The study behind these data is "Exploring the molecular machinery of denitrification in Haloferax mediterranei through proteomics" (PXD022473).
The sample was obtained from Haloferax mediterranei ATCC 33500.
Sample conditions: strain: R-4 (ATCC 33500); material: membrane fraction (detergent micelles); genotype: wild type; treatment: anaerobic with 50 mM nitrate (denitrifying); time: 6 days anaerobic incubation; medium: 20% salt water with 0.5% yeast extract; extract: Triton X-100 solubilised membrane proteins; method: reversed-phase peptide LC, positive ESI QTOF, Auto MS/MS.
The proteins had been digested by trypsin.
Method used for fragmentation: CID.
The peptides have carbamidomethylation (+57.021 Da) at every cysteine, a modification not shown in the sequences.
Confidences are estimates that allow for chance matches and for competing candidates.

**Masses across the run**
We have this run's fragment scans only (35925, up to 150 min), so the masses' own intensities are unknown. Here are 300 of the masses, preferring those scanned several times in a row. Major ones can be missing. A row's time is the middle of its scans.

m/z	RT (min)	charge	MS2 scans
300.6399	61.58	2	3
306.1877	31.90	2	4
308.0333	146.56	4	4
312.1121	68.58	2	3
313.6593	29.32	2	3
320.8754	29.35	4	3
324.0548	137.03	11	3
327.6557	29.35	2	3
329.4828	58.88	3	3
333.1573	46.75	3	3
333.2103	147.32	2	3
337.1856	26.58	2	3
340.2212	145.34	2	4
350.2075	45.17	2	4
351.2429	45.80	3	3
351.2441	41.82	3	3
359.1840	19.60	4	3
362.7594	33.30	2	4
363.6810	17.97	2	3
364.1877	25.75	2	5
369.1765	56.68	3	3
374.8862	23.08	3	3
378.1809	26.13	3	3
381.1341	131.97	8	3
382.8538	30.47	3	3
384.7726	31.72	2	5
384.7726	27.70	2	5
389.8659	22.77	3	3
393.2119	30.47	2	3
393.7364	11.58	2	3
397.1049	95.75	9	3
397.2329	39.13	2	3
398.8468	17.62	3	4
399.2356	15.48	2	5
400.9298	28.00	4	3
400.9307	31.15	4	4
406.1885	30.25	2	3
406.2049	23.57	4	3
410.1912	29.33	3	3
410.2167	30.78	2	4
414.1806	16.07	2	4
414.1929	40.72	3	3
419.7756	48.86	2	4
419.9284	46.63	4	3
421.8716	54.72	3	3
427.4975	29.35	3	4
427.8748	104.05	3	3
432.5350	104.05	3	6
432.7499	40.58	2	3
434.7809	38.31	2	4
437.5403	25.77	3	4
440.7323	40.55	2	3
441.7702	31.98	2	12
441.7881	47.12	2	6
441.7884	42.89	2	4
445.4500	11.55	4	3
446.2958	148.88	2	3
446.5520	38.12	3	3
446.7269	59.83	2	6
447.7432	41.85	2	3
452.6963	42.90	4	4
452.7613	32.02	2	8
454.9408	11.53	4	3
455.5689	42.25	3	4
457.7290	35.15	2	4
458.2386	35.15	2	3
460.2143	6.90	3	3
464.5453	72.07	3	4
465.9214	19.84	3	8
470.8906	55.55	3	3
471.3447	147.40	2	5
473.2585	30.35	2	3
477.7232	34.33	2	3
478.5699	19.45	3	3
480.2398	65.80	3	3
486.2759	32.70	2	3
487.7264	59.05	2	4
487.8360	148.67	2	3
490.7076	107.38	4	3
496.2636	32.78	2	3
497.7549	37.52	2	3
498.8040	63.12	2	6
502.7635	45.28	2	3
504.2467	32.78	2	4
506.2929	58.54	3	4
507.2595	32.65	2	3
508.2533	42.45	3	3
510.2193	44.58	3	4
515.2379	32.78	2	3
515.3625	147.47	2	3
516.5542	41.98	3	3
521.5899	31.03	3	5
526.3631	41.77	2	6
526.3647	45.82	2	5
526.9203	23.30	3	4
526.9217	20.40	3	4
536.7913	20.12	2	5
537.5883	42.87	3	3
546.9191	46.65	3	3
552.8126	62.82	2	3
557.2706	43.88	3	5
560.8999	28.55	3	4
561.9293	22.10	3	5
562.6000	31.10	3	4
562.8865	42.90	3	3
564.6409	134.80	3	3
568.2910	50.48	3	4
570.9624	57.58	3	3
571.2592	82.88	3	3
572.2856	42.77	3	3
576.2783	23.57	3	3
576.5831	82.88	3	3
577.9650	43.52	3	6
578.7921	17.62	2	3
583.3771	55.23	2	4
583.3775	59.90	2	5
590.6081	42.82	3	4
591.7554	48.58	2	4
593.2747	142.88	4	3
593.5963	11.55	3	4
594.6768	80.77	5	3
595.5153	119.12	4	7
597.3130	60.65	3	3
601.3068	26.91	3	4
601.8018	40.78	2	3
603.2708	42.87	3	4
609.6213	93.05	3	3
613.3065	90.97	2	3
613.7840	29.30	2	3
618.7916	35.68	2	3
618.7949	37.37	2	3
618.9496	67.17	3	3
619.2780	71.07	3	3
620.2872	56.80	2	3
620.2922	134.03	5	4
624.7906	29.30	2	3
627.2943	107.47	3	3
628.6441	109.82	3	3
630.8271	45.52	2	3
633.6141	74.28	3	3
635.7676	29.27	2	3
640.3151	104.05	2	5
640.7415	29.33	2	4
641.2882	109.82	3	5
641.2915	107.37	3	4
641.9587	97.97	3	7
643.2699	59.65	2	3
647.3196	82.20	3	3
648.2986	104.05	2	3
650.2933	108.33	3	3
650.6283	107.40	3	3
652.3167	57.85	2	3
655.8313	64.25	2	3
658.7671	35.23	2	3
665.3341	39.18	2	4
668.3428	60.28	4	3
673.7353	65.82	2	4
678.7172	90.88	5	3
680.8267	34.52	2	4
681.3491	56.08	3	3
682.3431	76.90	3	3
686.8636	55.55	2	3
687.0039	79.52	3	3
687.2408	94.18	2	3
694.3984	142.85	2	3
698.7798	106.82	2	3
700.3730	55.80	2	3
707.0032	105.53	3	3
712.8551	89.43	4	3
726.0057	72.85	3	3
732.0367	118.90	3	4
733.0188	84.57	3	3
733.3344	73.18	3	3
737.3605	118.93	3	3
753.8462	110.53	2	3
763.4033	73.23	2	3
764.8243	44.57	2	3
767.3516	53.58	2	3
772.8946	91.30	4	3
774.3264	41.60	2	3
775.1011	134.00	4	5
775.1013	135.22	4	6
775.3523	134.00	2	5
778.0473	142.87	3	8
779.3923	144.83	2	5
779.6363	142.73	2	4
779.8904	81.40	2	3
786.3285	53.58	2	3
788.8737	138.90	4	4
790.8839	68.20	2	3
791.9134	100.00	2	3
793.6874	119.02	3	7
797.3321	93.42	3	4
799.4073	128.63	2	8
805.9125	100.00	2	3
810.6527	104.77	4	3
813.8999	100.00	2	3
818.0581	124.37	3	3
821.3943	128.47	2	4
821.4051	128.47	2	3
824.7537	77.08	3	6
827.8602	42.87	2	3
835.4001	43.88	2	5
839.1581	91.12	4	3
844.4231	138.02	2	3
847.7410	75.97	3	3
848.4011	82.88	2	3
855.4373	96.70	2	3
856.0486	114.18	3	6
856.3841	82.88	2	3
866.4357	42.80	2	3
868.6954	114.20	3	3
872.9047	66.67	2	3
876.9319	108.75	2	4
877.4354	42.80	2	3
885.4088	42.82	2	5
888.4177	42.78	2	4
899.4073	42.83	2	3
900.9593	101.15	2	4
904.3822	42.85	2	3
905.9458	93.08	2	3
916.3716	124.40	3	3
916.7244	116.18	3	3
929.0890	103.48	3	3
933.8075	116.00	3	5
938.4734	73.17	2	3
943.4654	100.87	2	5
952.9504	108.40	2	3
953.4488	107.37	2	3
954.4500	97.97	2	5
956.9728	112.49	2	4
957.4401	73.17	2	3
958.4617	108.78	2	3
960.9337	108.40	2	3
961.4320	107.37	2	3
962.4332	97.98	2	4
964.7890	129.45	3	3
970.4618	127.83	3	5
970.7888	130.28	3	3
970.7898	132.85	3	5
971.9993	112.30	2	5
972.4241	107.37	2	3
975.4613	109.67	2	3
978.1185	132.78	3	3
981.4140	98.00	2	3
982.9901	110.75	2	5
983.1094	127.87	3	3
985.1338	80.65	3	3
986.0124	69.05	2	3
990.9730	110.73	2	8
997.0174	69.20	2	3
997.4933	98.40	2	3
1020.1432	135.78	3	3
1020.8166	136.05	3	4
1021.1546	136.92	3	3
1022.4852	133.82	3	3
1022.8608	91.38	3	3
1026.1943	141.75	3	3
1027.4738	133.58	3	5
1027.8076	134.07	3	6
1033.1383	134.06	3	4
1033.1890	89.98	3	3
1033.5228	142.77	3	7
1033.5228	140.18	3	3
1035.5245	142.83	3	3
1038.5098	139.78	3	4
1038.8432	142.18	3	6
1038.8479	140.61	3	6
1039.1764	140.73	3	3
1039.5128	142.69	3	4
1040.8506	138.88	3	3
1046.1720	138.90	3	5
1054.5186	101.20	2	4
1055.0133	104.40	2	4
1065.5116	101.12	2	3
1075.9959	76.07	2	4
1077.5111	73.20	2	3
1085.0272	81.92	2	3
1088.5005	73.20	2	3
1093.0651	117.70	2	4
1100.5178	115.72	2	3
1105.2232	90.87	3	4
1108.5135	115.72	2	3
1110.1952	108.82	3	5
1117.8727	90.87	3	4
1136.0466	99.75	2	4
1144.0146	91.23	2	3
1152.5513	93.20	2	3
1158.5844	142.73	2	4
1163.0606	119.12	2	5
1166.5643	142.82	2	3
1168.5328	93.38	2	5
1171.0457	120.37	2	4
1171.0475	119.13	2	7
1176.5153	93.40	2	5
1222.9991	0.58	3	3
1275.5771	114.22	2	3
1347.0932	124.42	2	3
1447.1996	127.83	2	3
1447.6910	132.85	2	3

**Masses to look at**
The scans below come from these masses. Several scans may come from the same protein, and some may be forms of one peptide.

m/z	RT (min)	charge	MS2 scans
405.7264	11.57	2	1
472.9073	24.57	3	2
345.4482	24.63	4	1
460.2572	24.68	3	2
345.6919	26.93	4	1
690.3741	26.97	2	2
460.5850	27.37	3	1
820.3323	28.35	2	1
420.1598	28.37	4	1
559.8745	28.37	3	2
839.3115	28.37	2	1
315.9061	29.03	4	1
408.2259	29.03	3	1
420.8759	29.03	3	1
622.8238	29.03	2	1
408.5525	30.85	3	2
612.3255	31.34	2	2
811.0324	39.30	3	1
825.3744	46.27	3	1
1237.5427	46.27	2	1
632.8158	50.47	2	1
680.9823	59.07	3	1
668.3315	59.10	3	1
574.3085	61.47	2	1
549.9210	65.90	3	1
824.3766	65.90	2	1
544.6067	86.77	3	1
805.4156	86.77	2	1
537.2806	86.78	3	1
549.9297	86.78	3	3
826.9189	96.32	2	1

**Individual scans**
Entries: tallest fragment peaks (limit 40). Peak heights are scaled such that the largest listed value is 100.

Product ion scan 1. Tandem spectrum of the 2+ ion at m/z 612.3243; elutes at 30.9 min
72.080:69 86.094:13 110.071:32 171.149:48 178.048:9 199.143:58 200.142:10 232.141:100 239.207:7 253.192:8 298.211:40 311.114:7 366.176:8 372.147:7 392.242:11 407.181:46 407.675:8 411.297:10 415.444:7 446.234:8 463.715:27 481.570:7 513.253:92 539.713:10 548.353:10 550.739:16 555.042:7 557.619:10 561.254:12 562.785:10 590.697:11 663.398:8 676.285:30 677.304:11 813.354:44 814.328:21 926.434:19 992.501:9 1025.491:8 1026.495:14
Peaks accounted for:
232.141: y2
446.234: y4
561.254: y5
676.285: y6
813.354: y7
407.181: y7++
926.434: y8
463.715: y8++
1025.491: y9
513.253: y9++
562.785: y10++
199.143: b2
298.211: b3
411.297: b4
548.353: b5
992.501: b9
171.149: a2
366.176: internal IHD
72.080: immonium V
86.094: immonium L/I
110.071: immonium H
Sequences that fit:
* VVVIHDDVN(deam)GR (99%)
Source protein: Lipoprotein (HFX_0491, I3R1W2)

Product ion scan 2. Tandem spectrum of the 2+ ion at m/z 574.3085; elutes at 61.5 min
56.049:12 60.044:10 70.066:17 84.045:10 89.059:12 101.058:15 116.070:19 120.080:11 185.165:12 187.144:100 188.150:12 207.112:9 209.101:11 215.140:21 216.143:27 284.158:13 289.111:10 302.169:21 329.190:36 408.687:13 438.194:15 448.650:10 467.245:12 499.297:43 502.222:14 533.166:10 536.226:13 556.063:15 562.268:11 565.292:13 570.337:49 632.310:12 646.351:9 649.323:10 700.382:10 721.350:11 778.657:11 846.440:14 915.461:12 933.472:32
Peaks accounted for:
329.190: y3
499.297: y5
570.337: y6
846.440: y8
933.472: y9
467.245: y9++
215.140: b2
302.169: b3
649.323: b6
915.461: y9-H2O
284.158: b3-H2O
187.144: a2
565.292: precursor-H2O++
60.044: immonium S
70.066: immonium P
84.045: immonium E-H2O
120.080: immonium F
Sequences that fit:
* TLSFEAGLPGR (98%)
Source protein: Lipoprotein (HFX_0491, I3R1W2)

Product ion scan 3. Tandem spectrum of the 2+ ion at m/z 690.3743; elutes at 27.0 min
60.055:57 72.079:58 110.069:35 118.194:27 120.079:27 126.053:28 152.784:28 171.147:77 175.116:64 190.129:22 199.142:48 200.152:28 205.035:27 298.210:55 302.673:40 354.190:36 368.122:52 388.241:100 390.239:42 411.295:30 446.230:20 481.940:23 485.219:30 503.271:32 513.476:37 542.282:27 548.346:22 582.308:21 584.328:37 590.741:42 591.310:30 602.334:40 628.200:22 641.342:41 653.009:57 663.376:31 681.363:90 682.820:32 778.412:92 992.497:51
Relative to scan 1, this peptide measures about 156.10 Da heavier. Recurring here: scan 1's b2, b3, b4, b5 and b9. Shifted by that mass, divided by the ion's charge: that scan's y2 to 388.241 (y3 here), y4 to 602.334 (y5 here), y7++ to 485.219 (y8++ here), y9++ to 591.310 (y10++ here).
Peaks accounted for:
175.116: y1
388.241: y3
503.271: y4
602.334: y5
485.219: y8++
591.310: y10++
199.142: b2
298.210: b3
411.295: b4
548.346: b5
663.376: b6
778.412: b7
992.497: b9
582.308: y10-H2O++
171.147: a2
681.363: precursor-H2O++
72.079: immonium V
110.069: immonium H
Sequences that fit:
* VVVIHDDVN(deam)GRR (99%)
Source protein: Lipoprotein (HFX_0491, I3R1W2)

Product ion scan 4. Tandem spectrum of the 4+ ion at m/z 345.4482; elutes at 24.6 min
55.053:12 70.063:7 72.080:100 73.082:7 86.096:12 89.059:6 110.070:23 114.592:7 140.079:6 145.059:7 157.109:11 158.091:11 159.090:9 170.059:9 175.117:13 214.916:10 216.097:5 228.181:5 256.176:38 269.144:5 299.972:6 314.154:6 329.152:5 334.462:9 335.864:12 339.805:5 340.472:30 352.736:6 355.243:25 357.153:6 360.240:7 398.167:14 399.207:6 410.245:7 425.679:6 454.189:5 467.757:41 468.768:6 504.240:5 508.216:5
Peaks accounted for:
175.117: y1
256.176: b2
355.243: b3
352.736: b6++
410.245: b7++
467.757: b8++
157.109: y1-H2O
158.091: y1-NH3
329.152: y3-NH3
398.167: y7-NH3++
504.240: y9-NH3++
228.181: a2
72.080: immonium V
86.096: immonium L/I
110.070: immonium H
73.082: immonium V isotope
Sequences that fit:
* RVVVIHDDVNGR (90%)
Source protein: Lipoprotein (HFX_0491, I3R1W2)

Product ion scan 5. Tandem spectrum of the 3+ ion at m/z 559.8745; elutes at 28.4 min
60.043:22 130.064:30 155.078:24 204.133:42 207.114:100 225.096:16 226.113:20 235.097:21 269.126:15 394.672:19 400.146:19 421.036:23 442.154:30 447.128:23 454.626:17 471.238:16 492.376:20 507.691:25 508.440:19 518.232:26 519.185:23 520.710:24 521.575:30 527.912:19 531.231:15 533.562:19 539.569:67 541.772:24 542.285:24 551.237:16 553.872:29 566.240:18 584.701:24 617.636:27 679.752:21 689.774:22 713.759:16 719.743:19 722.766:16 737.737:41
Peaks accounted for:
204.133: y2
531.231: y5
207.114: a2
553.872: precursor-H2O+++
Sequences that fit:
* SFSPQTADDCPDDGK, carrying a calcium ion in place of two protons (+37.947 Da) at an undetermined site (25%)
Source protein: Lipoprotein (HFX_0491, I3R1W2), if the peptide is right

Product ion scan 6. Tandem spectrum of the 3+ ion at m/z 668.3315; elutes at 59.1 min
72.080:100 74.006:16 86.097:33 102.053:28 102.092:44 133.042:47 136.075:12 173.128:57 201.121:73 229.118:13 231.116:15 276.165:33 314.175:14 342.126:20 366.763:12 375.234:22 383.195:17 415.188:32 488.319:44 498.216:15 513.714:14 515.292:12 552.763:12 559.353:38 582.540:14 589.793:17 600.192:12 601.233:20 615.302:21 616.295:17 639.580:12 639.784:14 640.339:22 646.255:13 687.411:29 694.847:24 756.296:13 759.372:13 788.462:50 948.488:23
Peaks accounted for:
276.165: y2
375.234: y3
488.319: y4
559.353: y5
687.411: y6
788.462: y7
948.488: y8
694.847: y12++
759.372: y13++
201.121: b2
615.302: b6
173.128: a2
229.118: internal EV
72.080: immonium V
86.097: immonium L/I
133.042: immonium C(cam)
Sequences that fit:
* TVVDAEPDEVCTQALVTR (99%)
Source protein: Lipoprotein (HFX_0491, I3R1W2)

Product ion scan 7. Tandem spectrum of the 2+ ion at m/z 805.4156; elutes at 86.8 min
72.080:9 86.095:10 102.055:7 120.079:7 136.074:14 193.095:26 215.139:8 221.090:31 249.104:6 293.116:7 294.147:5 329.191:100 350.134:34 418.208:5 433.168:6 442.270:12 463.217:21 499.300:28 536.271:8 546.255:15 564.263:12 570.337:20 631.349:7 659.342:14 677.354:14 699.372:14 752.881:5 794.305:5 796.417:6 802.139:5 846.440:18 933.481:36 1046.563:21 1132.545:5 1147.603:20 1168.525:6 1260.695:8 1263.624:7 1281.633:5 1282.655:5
Against scan 2, this peptide measures about 462.21 Da heavier. The peaks in common include that scan's y3, y5, y6, y8 and y9. Moved by the same mass: that scan's b2 to 677.354 (b6 here).
Peaks accounted for:
329.191: y3
442.270: y4
499.300: y5
570.337: y6
699.372: y7
846.440: y8
933.481: y9
1046.563: y10
1147.603: y11
1260.695: y12
221.090: b2
350.134: b3
463.217: b4
564.263: b5
677.354: b6
1281.633: b12
546.255: b5-H2O
659.342: b6-H2O
1263.624: b12-H2O
193.095: a2
536.271: a5
796.417: precursor-H2O++
215.139: internal LT
86.095: immonium L/I
102.055: immonium E
120.079: immonium F
136.074: immonium Y
Sequences that fit:
* GYELTLSFEAGLPGR (99%)
Source protein: Lipoprotein (HFX_0491, I3R1W2)

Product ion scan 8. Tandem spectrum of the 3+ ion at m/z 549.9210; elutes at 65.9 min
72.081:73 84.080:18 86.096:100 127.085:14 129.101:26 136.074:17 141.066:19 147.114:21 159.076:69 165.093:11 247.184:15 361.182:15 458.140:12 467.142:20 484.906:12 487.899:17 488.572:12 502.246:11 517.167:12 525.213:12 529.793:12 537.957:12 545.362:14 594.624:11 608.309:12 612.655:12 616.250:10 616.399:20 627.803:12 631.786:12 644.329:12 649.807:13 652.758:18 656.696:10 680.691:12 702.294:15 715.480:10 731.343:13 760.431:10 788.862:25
Peaks accounted for:
147.114: y1
545.362: y5
616.399: y6
715.480: y7
649.807: y12++
731.343: y13++
487.899: y13+++
788.862: y14++
129.101: y1-H2O
159.076: a2
72.081: immonium V
84.080: immonium K-NH3
136.074: immonium Y
Sequences that fit:
* ADYDVESDVATVVVK with a calcium ion in place of two protons (+37.947 Da); the site is not settled (90%)
Source protein: Lipoprotein (HFX_0491, I3R1W2)

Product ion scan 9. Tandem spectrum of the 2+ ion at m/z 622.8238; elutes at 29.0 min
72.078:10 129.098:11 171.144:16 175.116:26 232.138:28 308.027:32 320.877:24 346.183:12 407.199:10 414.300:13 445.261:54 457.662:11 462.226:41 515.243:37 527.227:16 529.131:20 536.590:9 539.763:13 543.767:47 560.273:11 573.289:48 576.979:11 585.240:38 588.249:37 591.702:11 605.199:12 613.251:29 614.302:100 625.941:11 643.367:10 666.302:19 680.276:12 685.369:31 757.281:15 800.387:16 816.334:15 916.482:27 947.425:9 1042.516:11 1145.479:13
Relative to scan 1, this peptide measures about 21.00 Da heavier. Shared peaks include scan 1's y2. Moved by the same mass, divided by the ion's charge: that scan's y8 to 947.425, y10++ to 573.289.
Peaks accounted for:
175.116: y1
232.138: y2
346.183: y3
560.273: y5
947.425: y8
573.289: y10++
685.369: b6
800.387: b7
816.334: y7-H2O
515.243: y9-NH3++
614.302: precursor-NH3++
72.078: immonium V
Sequences that fit:
* VVVIHDDVNGR + a sodium ion in place of a proton (+21.982 Da) (site open) (90%)
Source protein: Lipoprotein (HFX_0491, I3R1W2)

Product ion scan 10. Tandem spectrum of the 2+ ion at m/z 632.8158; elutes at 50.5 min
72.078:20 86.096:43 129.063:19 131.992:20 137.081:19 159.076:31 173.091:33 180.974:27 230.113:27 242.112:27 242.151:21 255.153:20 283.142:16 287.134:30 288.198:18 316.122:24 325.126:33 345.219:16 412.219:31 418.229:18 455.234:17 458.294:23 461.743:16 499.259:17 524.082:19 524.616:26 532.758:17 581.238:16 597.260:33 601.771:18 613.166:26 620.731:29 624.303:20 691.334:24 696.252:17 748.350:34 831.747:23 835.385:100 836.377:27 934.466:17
Peaks accounted for:
691.334: y5
748.350: y6
835.385: y7
159.076: b2
230.113: b3
412.219: b5-H2O
86.096: immonium L/I
Sequences that fit:
* TGATVSGCLWGR (90%)
Source protein: Lipoprotein (HFX_0491, I3R1W2)

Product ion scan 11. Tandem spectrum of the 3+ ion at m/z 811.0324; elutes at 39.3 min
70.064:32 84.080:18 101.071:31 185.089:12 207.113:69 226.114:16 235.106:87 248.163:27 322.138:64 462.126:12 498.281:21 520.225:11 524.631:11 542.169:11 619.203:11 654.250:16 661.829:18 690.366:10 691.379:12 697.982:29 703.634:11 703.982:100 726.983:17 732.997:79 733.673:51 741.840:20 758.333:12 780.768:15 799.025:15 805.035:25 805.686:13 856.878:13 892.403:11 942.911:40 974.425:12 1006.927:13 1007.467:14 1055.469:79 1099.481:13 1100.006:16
Peaks accounted for:
248.163: y2
498.281: y9++
661.829: y12++
741.840: y13++
856.878: y15++
892.403: y16++
942.911: y17++
1006.927: y18++
1055.469: y19++
703.982: y19+++
235.106: b2
322.138: b3
207.113: a2
805.035: precursor-H2O+++
185.089: internal SP
462.126: internal ADDC
70.064: immonium P
84.080: immonium K-NH3
101.071: immonium Q
Sequences that fit:
* SFSPQTADDCPDDGKAQVTYTK (90%)
Source protein: Lipoprotein (HFX_0491, I3R1W2)

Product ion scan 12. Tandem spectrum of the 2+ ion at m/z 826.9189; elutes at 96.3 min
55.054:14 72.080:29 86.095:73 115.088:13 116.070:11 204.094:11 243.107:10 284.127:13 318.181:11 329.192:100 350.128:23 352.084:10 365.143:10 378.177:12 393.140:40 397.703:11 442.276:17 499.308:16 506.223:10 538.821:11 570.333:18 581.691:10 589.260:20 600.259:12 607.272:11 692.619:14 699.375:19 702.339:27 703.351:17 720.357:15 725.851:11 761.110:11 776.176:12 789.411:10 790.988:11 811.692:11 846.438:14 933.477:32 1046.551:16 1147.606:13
Against scan 7, the neutral mass is about 43.01 Da heavier. Recurring here: that scan's y3, y4, y6, y7, y8, y9, y10 and y11. Moved by the same mass: scan 7's b3 to 393.140, b4 to 506.223, b5 to 607.272, b6 to 720.357.
Peaks accounted for:
329.192: y3
442.276: y4
570.333: y6
699.375: y7
846.438: y8
933.477: y9
1046.551: y10
1147.606: y11
393.140: b3
506.223: b4
607.272: b5
720.357: b6
589.260: b5-H2O
702.339: b6-H2O
365.143: a3
86.095: immonium L/I
Sequences that fit:
* (carb)-GYELTLSFEAGLPGR (85%)
Source protein: Lipoprotein (HFX_0491, I3R1W2)

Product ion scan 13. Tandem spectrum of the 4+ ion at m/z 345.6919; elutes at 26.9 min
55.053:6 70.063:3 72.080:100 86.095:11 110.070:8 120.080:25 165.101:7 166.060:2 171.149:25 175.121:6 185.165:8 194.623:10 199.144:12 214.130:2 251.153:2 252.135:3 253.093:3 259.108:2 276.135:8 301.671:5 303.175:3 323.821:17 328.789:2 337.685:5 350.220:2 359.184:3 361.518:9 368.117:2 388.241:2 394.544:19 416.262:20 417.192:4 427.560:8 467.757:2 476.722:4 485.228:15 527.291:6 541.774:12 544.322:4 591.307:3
Same neutral mass as scan 3, at another charge and at about the same time. Recurring here: scan 3's b2, y1, y3, y8++ and y10++.
Peaks accounted for:
175.121: y1
388.241: y3
194.623: y3++
252.135: y4++
301.671: y5++
359.184: y6++
485.228: y8++
323.821: y8+++
541.774: y9++
361.518: y9+++
591.307: y10++
394.544: y10+++
427.560: y11+++
199.144: b2
476.722: y8-NH3++
171.149: a2
214.130: internal GR
253.093: internal HD
350.220: internal VIH
368.117: internal HDD
72.080: immonium V
86.095: immonium L/I
110.070: immonium H
Sequences that fit:
* VVVIHDDVN(deam)GRR (99%)
Source protein: Lipoprotein (HFX_0491, I3R1W2)

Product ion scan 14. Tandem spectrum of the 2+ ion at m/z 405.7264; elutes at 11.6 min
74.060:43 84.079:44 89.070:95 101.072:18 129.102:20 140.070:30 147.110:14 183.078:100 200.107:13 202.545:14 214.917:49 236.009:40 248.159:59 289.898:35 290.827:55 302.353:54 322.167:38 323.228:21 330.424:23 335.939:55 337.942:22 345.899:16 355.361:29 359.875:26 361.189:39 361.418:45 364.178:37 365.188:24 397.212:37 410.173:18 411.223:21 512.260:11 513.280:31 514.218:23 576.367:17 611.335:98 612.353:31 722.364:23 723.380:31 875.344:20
Peaks accounted for:
147.110: y1
248.159: y2
411.223: y3
512.260: y4
611.335: y5
200.107: b2
129.102: y1-H2O
722.364: y6-NH3
361.189: y6-H2O++
183.078: b2-NH3
397.212: precursor-NH3++
74.060: immonium T
84.079: immonium K-NH3
Sequences that fit:
* AQVTYTK (90%)
Source protein: Lipoprotein (HFX_0491, I3R1W2)

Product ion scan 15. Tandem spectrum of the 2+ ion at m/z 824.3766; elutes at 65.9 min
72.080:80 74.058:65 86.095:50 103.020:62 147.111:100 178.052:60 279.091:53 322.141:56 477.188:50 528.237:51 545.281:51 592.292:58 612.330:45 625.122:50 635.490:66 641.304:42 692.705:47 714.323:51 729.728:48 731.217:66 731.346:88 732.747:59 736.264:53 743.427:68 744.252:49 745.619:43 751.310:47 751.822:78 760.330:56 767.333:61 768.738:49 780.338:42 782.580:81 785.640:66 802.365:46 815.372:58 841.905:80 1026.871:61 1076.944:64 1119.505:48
Peaks accounted for: no ion series assigned
Sequences that fit: none found

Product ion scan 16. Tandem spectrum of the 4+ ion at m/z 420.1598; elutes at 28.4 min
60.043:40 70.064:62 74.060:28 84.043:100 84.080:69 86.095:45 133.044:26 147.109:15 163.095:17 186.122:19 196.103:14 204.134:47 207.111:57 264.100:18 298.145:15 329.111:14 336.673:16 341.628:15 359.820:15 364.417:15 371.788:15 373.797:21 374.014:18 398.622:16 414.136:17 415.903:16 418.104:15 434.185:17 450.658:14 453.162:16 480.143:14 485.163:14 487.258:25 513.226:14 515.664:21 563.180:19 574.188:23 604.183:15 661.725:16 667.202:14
Peaks accounted for:
74.060: y1++
204.134: y2
434.185: y4
480.143: y8++
515.664: y9++
186.122: y2-H2O
513.226: y5-H2O
60.043: a1
207.111: a2
415.903: precursor-NH3++++
70.064: immonium P
84.043: immonium Q-NH3
84.080: immonium K-NH3
133.044: immonium C(cam)
Sequences that fit:
* SFSPQTADDCPDDGK plus a potassium ion in place of a proton (+37.956 Da), site not determined (40%)
Source protein: Lipoprotein (HFX_0491, I3R1W2), if the peptide is right

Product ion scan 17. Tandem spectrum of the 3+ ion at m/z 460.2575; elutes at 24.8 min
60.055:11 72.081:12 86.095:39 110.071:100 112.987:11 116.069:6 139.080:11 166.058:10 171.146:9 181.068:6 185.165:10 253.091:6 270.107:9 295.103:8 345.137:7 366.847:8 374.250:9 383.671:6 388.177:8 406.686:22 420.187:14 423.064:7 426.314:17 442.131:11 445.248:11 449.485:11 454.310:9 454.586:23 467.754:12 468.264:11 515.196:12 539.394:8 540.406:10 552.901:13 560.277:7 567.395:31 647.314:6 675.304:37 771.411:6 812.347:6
Peaks accounted for:
445.248: y4
560.277: y5
675.304: y6
406.686: y7++
454.310: b4
567.395: b5
467.754: b8++
426.314: a4
454.586: precursor-NH3+++
253.091: internal HD
72.081: immonium V
86.095: immonium L/I
110.071: immonium H
Sequences that fit:
* RVVVIHDDVNGR (90%)
Source protein: Lipoprotein (HFX_0491, I3R1W2)

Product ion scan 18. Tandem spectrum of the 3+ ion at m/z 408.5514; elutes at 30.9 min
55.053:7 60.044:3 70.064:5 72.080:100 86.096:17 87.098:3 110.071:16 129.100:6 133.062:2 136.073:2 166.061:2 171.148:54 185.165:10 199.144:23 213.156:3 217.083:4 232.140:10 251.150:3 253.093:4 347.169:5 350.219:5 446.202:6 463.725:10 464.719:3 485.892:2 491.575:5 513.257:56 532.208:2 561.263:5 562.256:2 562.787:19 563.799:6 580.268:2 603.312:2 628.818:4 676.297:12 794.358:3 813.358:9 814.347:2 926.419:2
Same neutral mass as scan 1, in a different charge state and at about the same time. Shared peaks include scan 1's y2, y5, y6, y7, y8, y8++, y9++ and y10++.
Peaks accounted for:
232.140: y2
347.169: y3
561.263: y5
676.297: y6
813.358: y7
926.419: y8
463.725: y8++
513.257: y9++
562.787: y10++
199.144: b2
171.148: a2
251.150: internal IH
253.093: internal HD
350.219: internal VIH
72.080: immonium V
86.096: immonium L/I
110.071: immonium H
87.098: immonium L/I isotope
Sequences that fit:
* VVVIHDDVN(deam)GR (99%)
Source protein: Lipoprotein (HFX_0491, I3R1W2)

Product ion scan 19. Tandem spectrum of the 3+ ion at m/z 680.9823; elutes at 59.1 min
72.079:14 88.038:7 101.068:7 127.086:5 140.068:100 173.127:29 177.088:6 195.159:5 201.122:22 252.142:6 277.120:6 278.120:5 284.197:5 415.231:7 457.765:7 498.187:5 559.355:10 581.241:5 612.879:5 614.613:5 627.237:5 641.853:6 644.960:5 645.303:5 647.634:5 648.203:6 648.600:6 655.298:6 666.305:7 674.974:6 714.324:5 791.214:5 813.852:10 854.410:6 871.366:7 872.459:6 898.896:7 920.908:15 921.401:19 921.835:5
Peaks accounted for:
559.355: y5
813.852: y14++
871.366: y15++
920.908: y16++
201.122: b2
173.127: a2
674.974: precursor-H2O+++
284.197: internal ALV
72.079: immonium V
88.038: immonium D
Sequences that fit:
* TVVDAEPDEVCTQALVTR with a calcium ion in place of two protons (+37.947 Da); the site is not settled (35%)
Source protein: Lipoprotein (HFX_0491, I3R1W2), if the peptide is right

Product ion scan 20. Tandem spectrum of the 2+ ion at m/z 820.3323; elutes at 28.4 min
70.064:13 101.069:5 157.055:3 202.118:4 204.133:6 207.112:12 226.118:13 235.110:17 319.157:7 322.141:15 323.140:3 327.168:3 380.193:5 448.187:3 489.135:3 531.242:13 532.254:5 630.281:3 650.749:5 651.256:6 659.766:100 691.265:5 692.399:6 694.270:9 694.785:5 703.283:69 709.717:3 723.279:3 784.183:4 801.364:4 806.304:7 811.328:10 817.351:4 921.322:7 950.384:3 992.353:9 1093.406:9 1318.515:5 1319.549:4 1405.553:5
Against scan 11, the neutral mass is about 791.43 Da lighter. Recurring here: that scan's b2 and b3. Shifted by that mass, divided by the ion's charge: that scan's y19++ to 659.766 (y12++ here).
Peaks accounted for:
204.133: y2
319.157: y3
531.242: y5
691.265: y6
806.304: y7
921.322: y8
992.353: y9
1093.406: y10
1318.515: y12
659.766: y12++
1405.553: y13
703.283: y13++
235.110: b2
322.141: b3
650.749: y12-H2O++
651.256: y12-NH3++
694.270: y13-H2O++
630.281: b6-H2O
817.351: b8-NH3
207.112: a2
811.328: precursor-H2O++
226.118: internal PQ
327.168: internal PQT
70.064: immonium P
Sequences that fit:
* SFSPQTADDCPDDGK (99%)
Source protein: Lipoprotein (HFX_0491, I3R1W2)

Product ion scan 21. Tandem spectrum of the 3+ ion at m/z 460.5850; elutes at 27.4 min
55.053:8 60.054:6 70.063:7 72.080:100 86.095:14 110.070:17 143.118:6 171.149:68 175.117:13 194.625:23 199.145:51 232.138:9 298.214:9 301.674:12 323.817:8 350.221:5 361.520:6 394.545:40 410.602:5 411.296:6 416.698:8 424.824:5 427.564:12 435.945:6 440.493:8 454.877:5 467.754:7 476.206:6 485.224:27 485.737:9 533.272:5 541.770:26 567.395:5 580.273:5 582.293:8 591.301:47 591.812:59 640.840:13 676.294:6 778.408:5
The same neutral mass as scan 3, in a different charge state and at about the same time. The peaks in common include scan 3's b2, b3, b4, b7, y1, y8++ and y10++.
Peaks accounted for:
175.117: y1
194.625: y3++
301.674: y5++
416.698: y7++
485.224: y8++
541.770: y9++
591.301: y10++
640.840: y11++
427.564: y11+++
199.145: b2
298.214: b3
411.296: b4
778.408: b7
582.293: y10-H2O++
171.149: a2
72.080: immonium V
86.095: immonium L/I
110.070: immonium H
Sequences that fit:
* VVVIHDDVN(deam)GRR (98%)
Source protein: Lipoprotein (HFX_0491, I3R1W2)

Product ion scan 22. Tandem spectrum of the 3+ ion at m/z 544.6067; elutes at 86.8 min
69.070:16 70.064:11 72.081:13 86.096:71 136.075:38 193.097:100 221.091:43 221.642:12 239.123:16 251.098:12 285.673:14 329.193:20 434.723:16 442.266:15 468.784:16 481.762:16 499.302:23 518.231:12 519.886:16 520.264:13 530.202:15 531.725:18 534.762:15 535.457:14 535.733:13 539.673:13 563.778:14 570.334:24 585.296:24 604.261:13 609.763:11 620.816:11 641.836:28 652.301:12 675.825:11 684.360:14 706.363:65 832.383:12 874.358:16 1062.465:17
Relative to scan 7, this peptide measures about 21.98 Da heavier. Shared peaks include scan 7's b2, y3, y5 and y6.
Peaks accounted for:
329.193: y3
221.642: y4++
499.302: y5
570.334: y6
285.673: y6++
434.723: y8++
585.296: y11++
641.836: y12++
706.363: y13++
221.091: b2
1062.465: b9
193.097: a2
70.064: immonium P
86.096: immonium L/I
136.075: immonium Y
Sequences that fit:
* GYELTLSFEAGLPGR with a sodium ion in place of a proton (+21.982 Da); the site is not settled (90%)
Source protein: Lipoprotein (HFX_0491, I3R1W2)

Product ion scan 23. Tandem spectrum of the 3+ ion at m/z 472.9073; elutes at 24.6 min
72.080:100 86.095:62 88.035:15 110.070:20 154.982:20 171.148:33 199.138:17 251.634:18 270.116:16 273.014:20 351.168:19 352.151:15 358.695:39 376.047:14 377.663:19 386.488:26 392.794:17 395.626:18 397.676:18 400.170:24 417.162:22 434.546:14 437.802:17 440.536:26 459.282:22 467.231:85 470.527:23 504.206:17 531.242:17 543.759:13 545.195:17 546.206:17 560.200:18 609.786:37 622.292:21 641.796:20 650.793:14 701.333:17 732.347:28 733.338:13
Peaks accounted for: no ion series assigned
Sequences that fit: no reliable match

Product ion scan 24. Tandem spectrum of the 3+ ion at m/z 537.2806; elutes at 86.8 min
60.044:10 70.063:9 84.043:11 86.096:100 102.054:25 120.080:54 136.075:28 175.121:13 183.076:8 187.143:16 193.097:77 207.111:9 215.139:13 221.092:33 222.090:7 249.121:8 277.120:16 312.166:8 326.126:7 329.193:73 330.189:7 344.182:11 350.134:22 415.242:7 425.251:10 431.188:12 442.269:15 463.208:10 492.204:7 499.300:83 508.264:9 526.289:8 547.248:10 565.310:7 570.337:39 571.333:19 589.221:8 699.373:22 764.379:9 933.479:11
Same neutral mass as scan 7, in a different charge state and at about the same time. The peaks in common include scan 7's b2, b3, y3, y5, y6, y7 and y9.
Peaks accounted for:
175.121: y1
329.193: y3
499.300: y5
570.337: y6
699.373: y7
933.479: y9
221.092: b2
350.134: b3
764.379: b7
312.166: y3-NH3
425.251: y4-NH3
565.310: y11-H2O++
193.097: a2
187.143: internal LT-CO
215.139: internal LT
249.121: internal FE-CO
277.120: internal FE
344.182: internal ELT
60.044: immonium S
70.063: immonium P
84.043: immonium E-H2O
86.096: immonium L/I
102.054: immonium E
120.080: immonium F
136.075: immonium Y
Sequences that fit:
* GYELTLSFEAGLPGR (99%)
Source protein: Lipoprotein (HFX_0491, I3R1W2)

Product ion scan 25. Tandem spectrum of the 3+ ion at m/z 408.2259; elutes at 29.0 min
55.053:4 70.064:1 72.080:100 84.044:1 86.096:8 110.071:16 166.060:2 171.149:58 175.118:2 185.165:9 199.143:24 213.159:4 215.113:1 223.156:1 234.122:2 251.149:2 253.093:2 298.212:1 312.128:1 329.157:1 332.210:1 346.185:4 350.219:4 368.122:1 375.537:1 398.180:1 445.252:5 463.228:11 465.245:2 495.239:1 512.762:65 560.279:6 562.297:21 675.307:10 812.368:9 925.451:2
Relative to scan 18, this peptide measures about 0.98 Da lighter. Shared peaks include scan 18's b2. Shifted by that mass: scan 18's y3 to 346.185, y5 to 560.279, y6 to 675.307, y7 to 812.368, y8 to 925.451.
Peaks accounted for:
175.118: y1
346.185: y3
445.252: y4
560.279: y5
675.307: y6
812.368: y7
925.451: y8
463.228: y8++
512.762: y9++
562.297: y10++
199.143: b2
298.212: b3
215.113: y2-NH3
329.157: y3-NH3
171.149: a2
185.165: internal VI-CO
213.159: internal VI
223.156: internal IH-CO
251.149: internal IH
253.093: internal HD
350.219: internal VIH
368.122: internal HDD
465.245: internal VIHD
72.080: immonium V
86.096: immonium L/I
110.071: immonium H
Sequences that fit:
* VVVIHDDVNGR (99%)
Source protein: Lipoprotein (HFX_0491, I3R1W2)

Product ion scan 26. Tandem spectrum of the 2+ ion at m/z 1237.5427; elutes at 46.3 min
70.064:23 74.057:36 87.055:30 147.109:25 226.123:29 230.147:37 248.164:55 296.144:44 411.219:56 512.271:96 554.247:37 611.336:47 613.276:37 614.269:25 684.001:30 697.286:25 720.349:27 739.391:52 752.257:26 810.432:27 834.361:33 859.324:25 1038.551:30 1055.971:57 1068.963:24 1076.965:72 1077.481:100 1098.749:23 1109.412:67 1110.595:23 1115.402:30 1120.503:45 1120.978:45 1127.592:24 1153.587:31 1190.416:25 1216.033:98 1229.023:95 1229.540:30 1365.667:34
Against scan 20, the neutral mass is about 834.42 Da heavier. Shifted by that mass, divided by the ion's charge: that scan's y2 to 1038.551 (y9 here), y3 to 1153.587 (y10 here), y5 to 1365.667 (y12 here), y12++ to 1076.965 (y19++ here), y13++ to 1120.503 (y20++ here).
Peaks accounted for:
248.164: y2
411.219: y3
512.271: y4
611.336: y5
739.391: y6
810.432: y7
1038.551: y9
1153.587: y10
1365.667: y12
1076.965: y19++
1120.503: y20++
834.361: b8
1109.412: b10
230.147: y2-H2O
1229.023: precursor-NH3++
70.064: immonium P
Sequences that fit:
* SFSPQTADDCPDDGK(carb)AQVTYTK (90%)
Source protein: Lipoprotein (HFX_0491, I3R1W2)

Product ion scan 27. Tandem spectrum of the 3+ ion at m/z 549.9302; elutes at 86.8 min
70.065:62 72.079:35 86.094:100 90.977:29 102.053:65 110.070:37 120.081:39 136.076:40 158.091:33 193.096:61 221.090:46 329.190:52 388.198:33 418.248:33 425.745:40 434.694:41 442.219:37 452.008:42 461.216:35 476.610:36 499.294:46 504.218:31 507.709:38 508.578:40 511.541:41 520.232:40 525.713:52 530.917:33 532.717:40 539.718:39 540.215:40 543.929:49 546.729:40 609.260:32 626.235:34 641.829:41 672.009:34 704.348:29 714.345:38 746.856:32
Peaks accounted for: no ion series assigned
Sequences that fit: no peptide assigned

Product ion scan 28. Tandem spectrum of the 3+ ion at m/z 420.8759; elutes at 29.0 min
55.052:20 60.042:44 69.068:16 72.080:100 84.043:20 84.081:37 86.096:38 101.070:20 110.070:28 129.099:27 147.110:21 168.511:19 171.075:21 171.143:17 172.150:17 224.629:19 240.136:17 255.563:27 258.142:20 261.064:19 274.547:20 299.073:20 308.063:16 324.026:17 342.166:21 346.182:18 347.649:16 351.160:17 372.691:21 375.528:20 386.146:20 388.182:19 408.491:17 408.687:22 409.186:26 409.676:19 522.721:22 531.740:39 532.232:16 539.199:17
Peaks accounted for: no ion series assigned
Sequences that fit: none found

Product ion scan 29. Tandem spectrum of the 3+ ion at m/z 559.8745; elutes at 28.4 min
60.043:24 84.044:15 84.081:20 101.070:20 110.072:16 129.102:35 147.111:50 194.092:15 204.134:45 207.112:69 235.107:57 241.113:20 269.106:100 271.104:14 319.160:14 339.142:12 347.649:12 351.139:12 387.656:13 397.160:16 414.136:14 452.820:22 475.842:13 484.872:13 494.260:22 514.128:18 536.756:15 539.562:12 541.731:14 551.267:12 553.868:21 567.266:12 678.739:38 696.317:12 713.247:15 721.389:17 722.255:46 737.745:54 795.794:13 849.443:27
Peaks accounted for:
147.111: y1
204.134: y2
319.160: y3
678.739: y12++
722.255: y13++
795.794: y14++
235.107: b2
129.102: y1-H2O
713.247: y13-H2O++
207.112: a2
553.868: precursor-H2O+++
60.043: immonium S
84.044: immonium Q-NH3
84.081: immonium K-NH3
101.070: immonium Q
Sequences that fit:
* SFSPQTADDCPDDGK with a calcium ion in place of two protons (+37.947 Da); the site is not settled (40%)
Source protein: Lipoprotein (HFX_0491, I3R1W2), if the peptide is right

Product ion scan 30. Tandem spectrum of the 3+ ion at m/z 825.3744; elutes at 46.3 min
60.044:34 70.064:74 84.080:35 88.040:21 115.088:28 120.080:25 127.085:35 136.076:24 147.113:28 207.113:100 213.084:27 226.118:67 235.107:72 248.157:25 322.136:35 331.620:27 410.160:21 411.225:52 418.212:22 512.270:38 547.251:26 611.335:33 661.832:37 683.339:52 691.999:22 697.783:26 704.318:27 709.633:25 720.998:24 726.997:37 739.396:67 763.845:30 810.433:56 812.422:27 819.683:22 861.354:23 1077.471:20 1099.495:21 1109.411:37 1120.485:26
The same neutral mass as scan 26, in a different charge state and at about the same time. Recurring here: that scan's b10, y2, y3, y4, y5, y6, y7 and y20++.
Peaks accounted for:
147.113: y1
248.157: y2
411.225: y3
512.270: y4
611.335: y5
739.396: y6
810.433: y7
683.339: y12++
1120.485: y20++
235.107: b2
322.136: b3
547.251: b5
1109.411: b10
60.044: a1
207.113: a2
819.683: precursor-NH3+++
226.118: internal PQ
70.064: immonium P
84.080: immonium K-NH3
88.040: immonium D
120.080: immonium F
136.076: immonium Y
Sequences that fit:
* SFSPQTADDCPDDGK(carb)AQVTYTK (90%)
Source protein: Lipoprotein (HFX_0491, I3R1W2)

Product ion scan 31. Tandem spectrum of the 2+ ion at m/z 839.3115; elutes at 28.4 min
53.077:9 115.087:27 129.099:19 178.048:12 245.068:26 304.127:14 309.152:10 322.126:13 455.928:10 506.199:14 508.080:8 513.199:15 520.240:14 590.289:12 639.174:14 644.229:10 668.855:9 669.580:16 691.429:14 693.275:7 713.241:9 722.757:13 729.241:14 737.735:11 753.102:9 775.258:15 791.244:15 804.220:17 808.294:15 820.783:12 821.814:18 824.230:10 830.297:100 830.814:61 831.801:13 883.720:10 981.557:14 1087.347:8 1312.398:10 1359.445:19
Peaks accounted for:
1359.445: b12
713.241: y13-H2O++
304.127: b3-H2O
830.297: precursor-H2O++
Sequences that fit:
* SFSPQTADDCPDDGK with a potassium ion in place of a proton (+37.956 Da); the site is not settled (25%)
Source protein: Lipoprotein (HFX_0491, I3R1W2), if the peptide is right

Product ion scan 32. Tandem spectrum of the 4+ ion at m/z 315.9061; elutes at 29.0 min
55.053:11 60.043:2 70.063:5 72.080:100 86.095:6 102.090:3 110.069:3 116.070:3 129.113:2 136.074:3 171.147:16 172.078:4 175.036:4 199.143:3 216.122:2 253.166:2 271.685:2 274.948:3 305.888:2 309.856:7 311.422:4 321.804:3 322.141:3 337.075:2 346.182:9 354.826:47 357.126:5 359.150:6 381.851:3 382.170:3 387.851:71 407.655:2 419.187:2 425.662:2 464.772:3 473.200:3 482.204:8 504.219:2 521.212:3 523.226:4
Against scan 25, this peptide measures about 37.94 Da heavier. Recurring here: scan 25's b2 and y3. Moved by the same mass, divided by the ion's charge: scan 25's y8++ to 482.204.
Peaks accounted for:
346.182: y3
357.126: y6++
425.662: y7++
482.204: y8++
321.804: y8+++
354.826: y9+++
387.851: y10+++
199.143: b2
473.200: y8-H2O++
523.226: y9-NH3++
171.147: a2
72.080: immonium V
86.095: immonium L/I
110.069: immonium H
129.113: immonium R
322.141: y8+++ isotope
Sequences that fit:
* VVVIHDDVNGR and a calcium ion in place of two protons (+37.947 Da), position not fixed by the fragments (85%)
Source protein: Lipoprotein (HFX_0491, I3R1W2)

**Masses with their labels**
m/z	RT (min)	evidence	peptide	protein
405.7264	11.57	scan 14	AQVTYTK	Lipoprotein (I3R1W2)
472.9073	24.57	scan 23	not assigned	-
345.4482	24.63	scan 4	RVVVIHDDVNGR	Lipoprotein (I3R1W2)
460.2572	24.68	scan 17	RVVVIHDDVNGR	Lipoprotein (I3R1W2)
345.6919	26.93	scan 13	VVVIHDDVN(deam)GRR	Lipoprotein (I3R1W2)
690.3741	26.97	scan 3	VVVIHDDVN(deam)GRR	Lipoprotein (I3R1W2)
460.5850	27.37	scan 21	VVVIHDDVN(deam)GRR	Lipoprotein (I3R1W2)
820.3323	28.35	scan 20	SFSPQTADDCPDDGK	Lipoprotein (I3R1W2)
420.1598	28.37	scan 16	SFSPQTADDCPDDGK with a potassium ion in place of a proton (+37.956 Da); the site is not settled (only a guess)	Lipoprotein (I3R1W2), if the peptide is right
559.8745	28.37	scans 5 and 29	SFSPQTADDCPDDGK with a calcium ion in place of two protons (+37.947 Da) (unlocalised) (only a guess)	Lipoprotein (I3R1W2), if the peptide is right
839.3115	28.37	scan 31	SFSPQTADDCPDDGK + a potassium ion in place of a proton (+37.956 Da) (site open) (only a guess)	Lipoprotein (I3R1W2), if the peptide is right
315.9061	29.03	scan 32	VVVIHDDVNGR plus a calcium ion in place of two protons (+37.947 Da), site not determined	Lipoprotein (I3R1W2)
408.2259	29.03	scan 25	VVVIHDDVNGR	Lipoprotein (I3R1W2)
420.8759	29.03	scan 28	not assigned	-
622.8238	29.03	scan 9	VVVIHDDVNGR and a sodium ion in place of a proton (+21.982 Da), position not fixed by the fragments	Lipoprotein (I3R1W2)
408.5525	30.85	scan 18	VVVIHDDVN(deam)GR	Lipoprotein (I3R1W2)
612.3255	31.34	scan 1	VVVIHDDVN(deam)GR	Lipoprotein (I3R1W2)
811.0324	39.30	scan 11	SFSPQTADDCPDDGKAQVTYTK	Lipoprotein (I3R1W2)
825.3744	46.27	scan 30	SFSPQTADDCPDDGK(carb)AQVTYTK	Lipoprotein (I3R1W2)
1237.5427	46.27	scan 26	SFSPQTADDCPDDGK(carb)AQVTYTK	Lipoprotein (I3R1W2)
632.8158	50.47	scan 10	TGATVSGCLWGR	Lipoprotein (I3R1W2)
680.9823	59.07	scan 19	TVVDAEPDEVCTQALVTR and a calcium ion in place of two protons (+37.947 Da), position not fixed by the fragments (only a guess)	Lipoprotein (I3R1W2), if the peptide is right
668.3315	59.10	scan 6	TVVDAEPDEVCTQALVTR	Lipoprotein (I3R1W2)
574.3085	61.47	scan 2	TLSFEAGLPGR	Lipoprotein (I3R1W2)
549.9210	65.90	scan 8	ADYDVESDVATVVVK plus a calcium ion in place of two protons (+37.947 Da), site not determined	Lipoprotein (I3R1W2)
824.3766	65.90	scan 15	not assigned	-
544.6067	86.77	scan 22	GYELTLSFEAGLPGR with a sodium ion in place of a proton (+21.982 Da) (unlocalised)	Lipoprotein (I3R1W2)
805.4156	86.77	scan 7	GYELTLSFEAGLPGR	Lipoprotein (I3R1W2)
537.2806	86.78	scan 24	GYELTLSFEAGLPGR	Lipoprotein (I3R1W2)
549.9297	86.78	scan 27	not assigned	-
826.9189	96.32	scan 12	(carb)-GYELTLSFEAGLPGR	Lipoprotein (I3R1W2)

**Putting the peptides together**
- Scans 1, 2, 3, 4, 6, 7, 8, 9, 10, 11, 12, 13, 14, 17, 18, 20, 21, 22, 24, 25, 26, 30 and 32: 11 peptides of Lipoprotein (HFX_0491, I3R1W2). These scans cover residues 52-85 and 96-155 of its 164 residues. Scans 5, 16, 19, 29 and 31 may belong here too.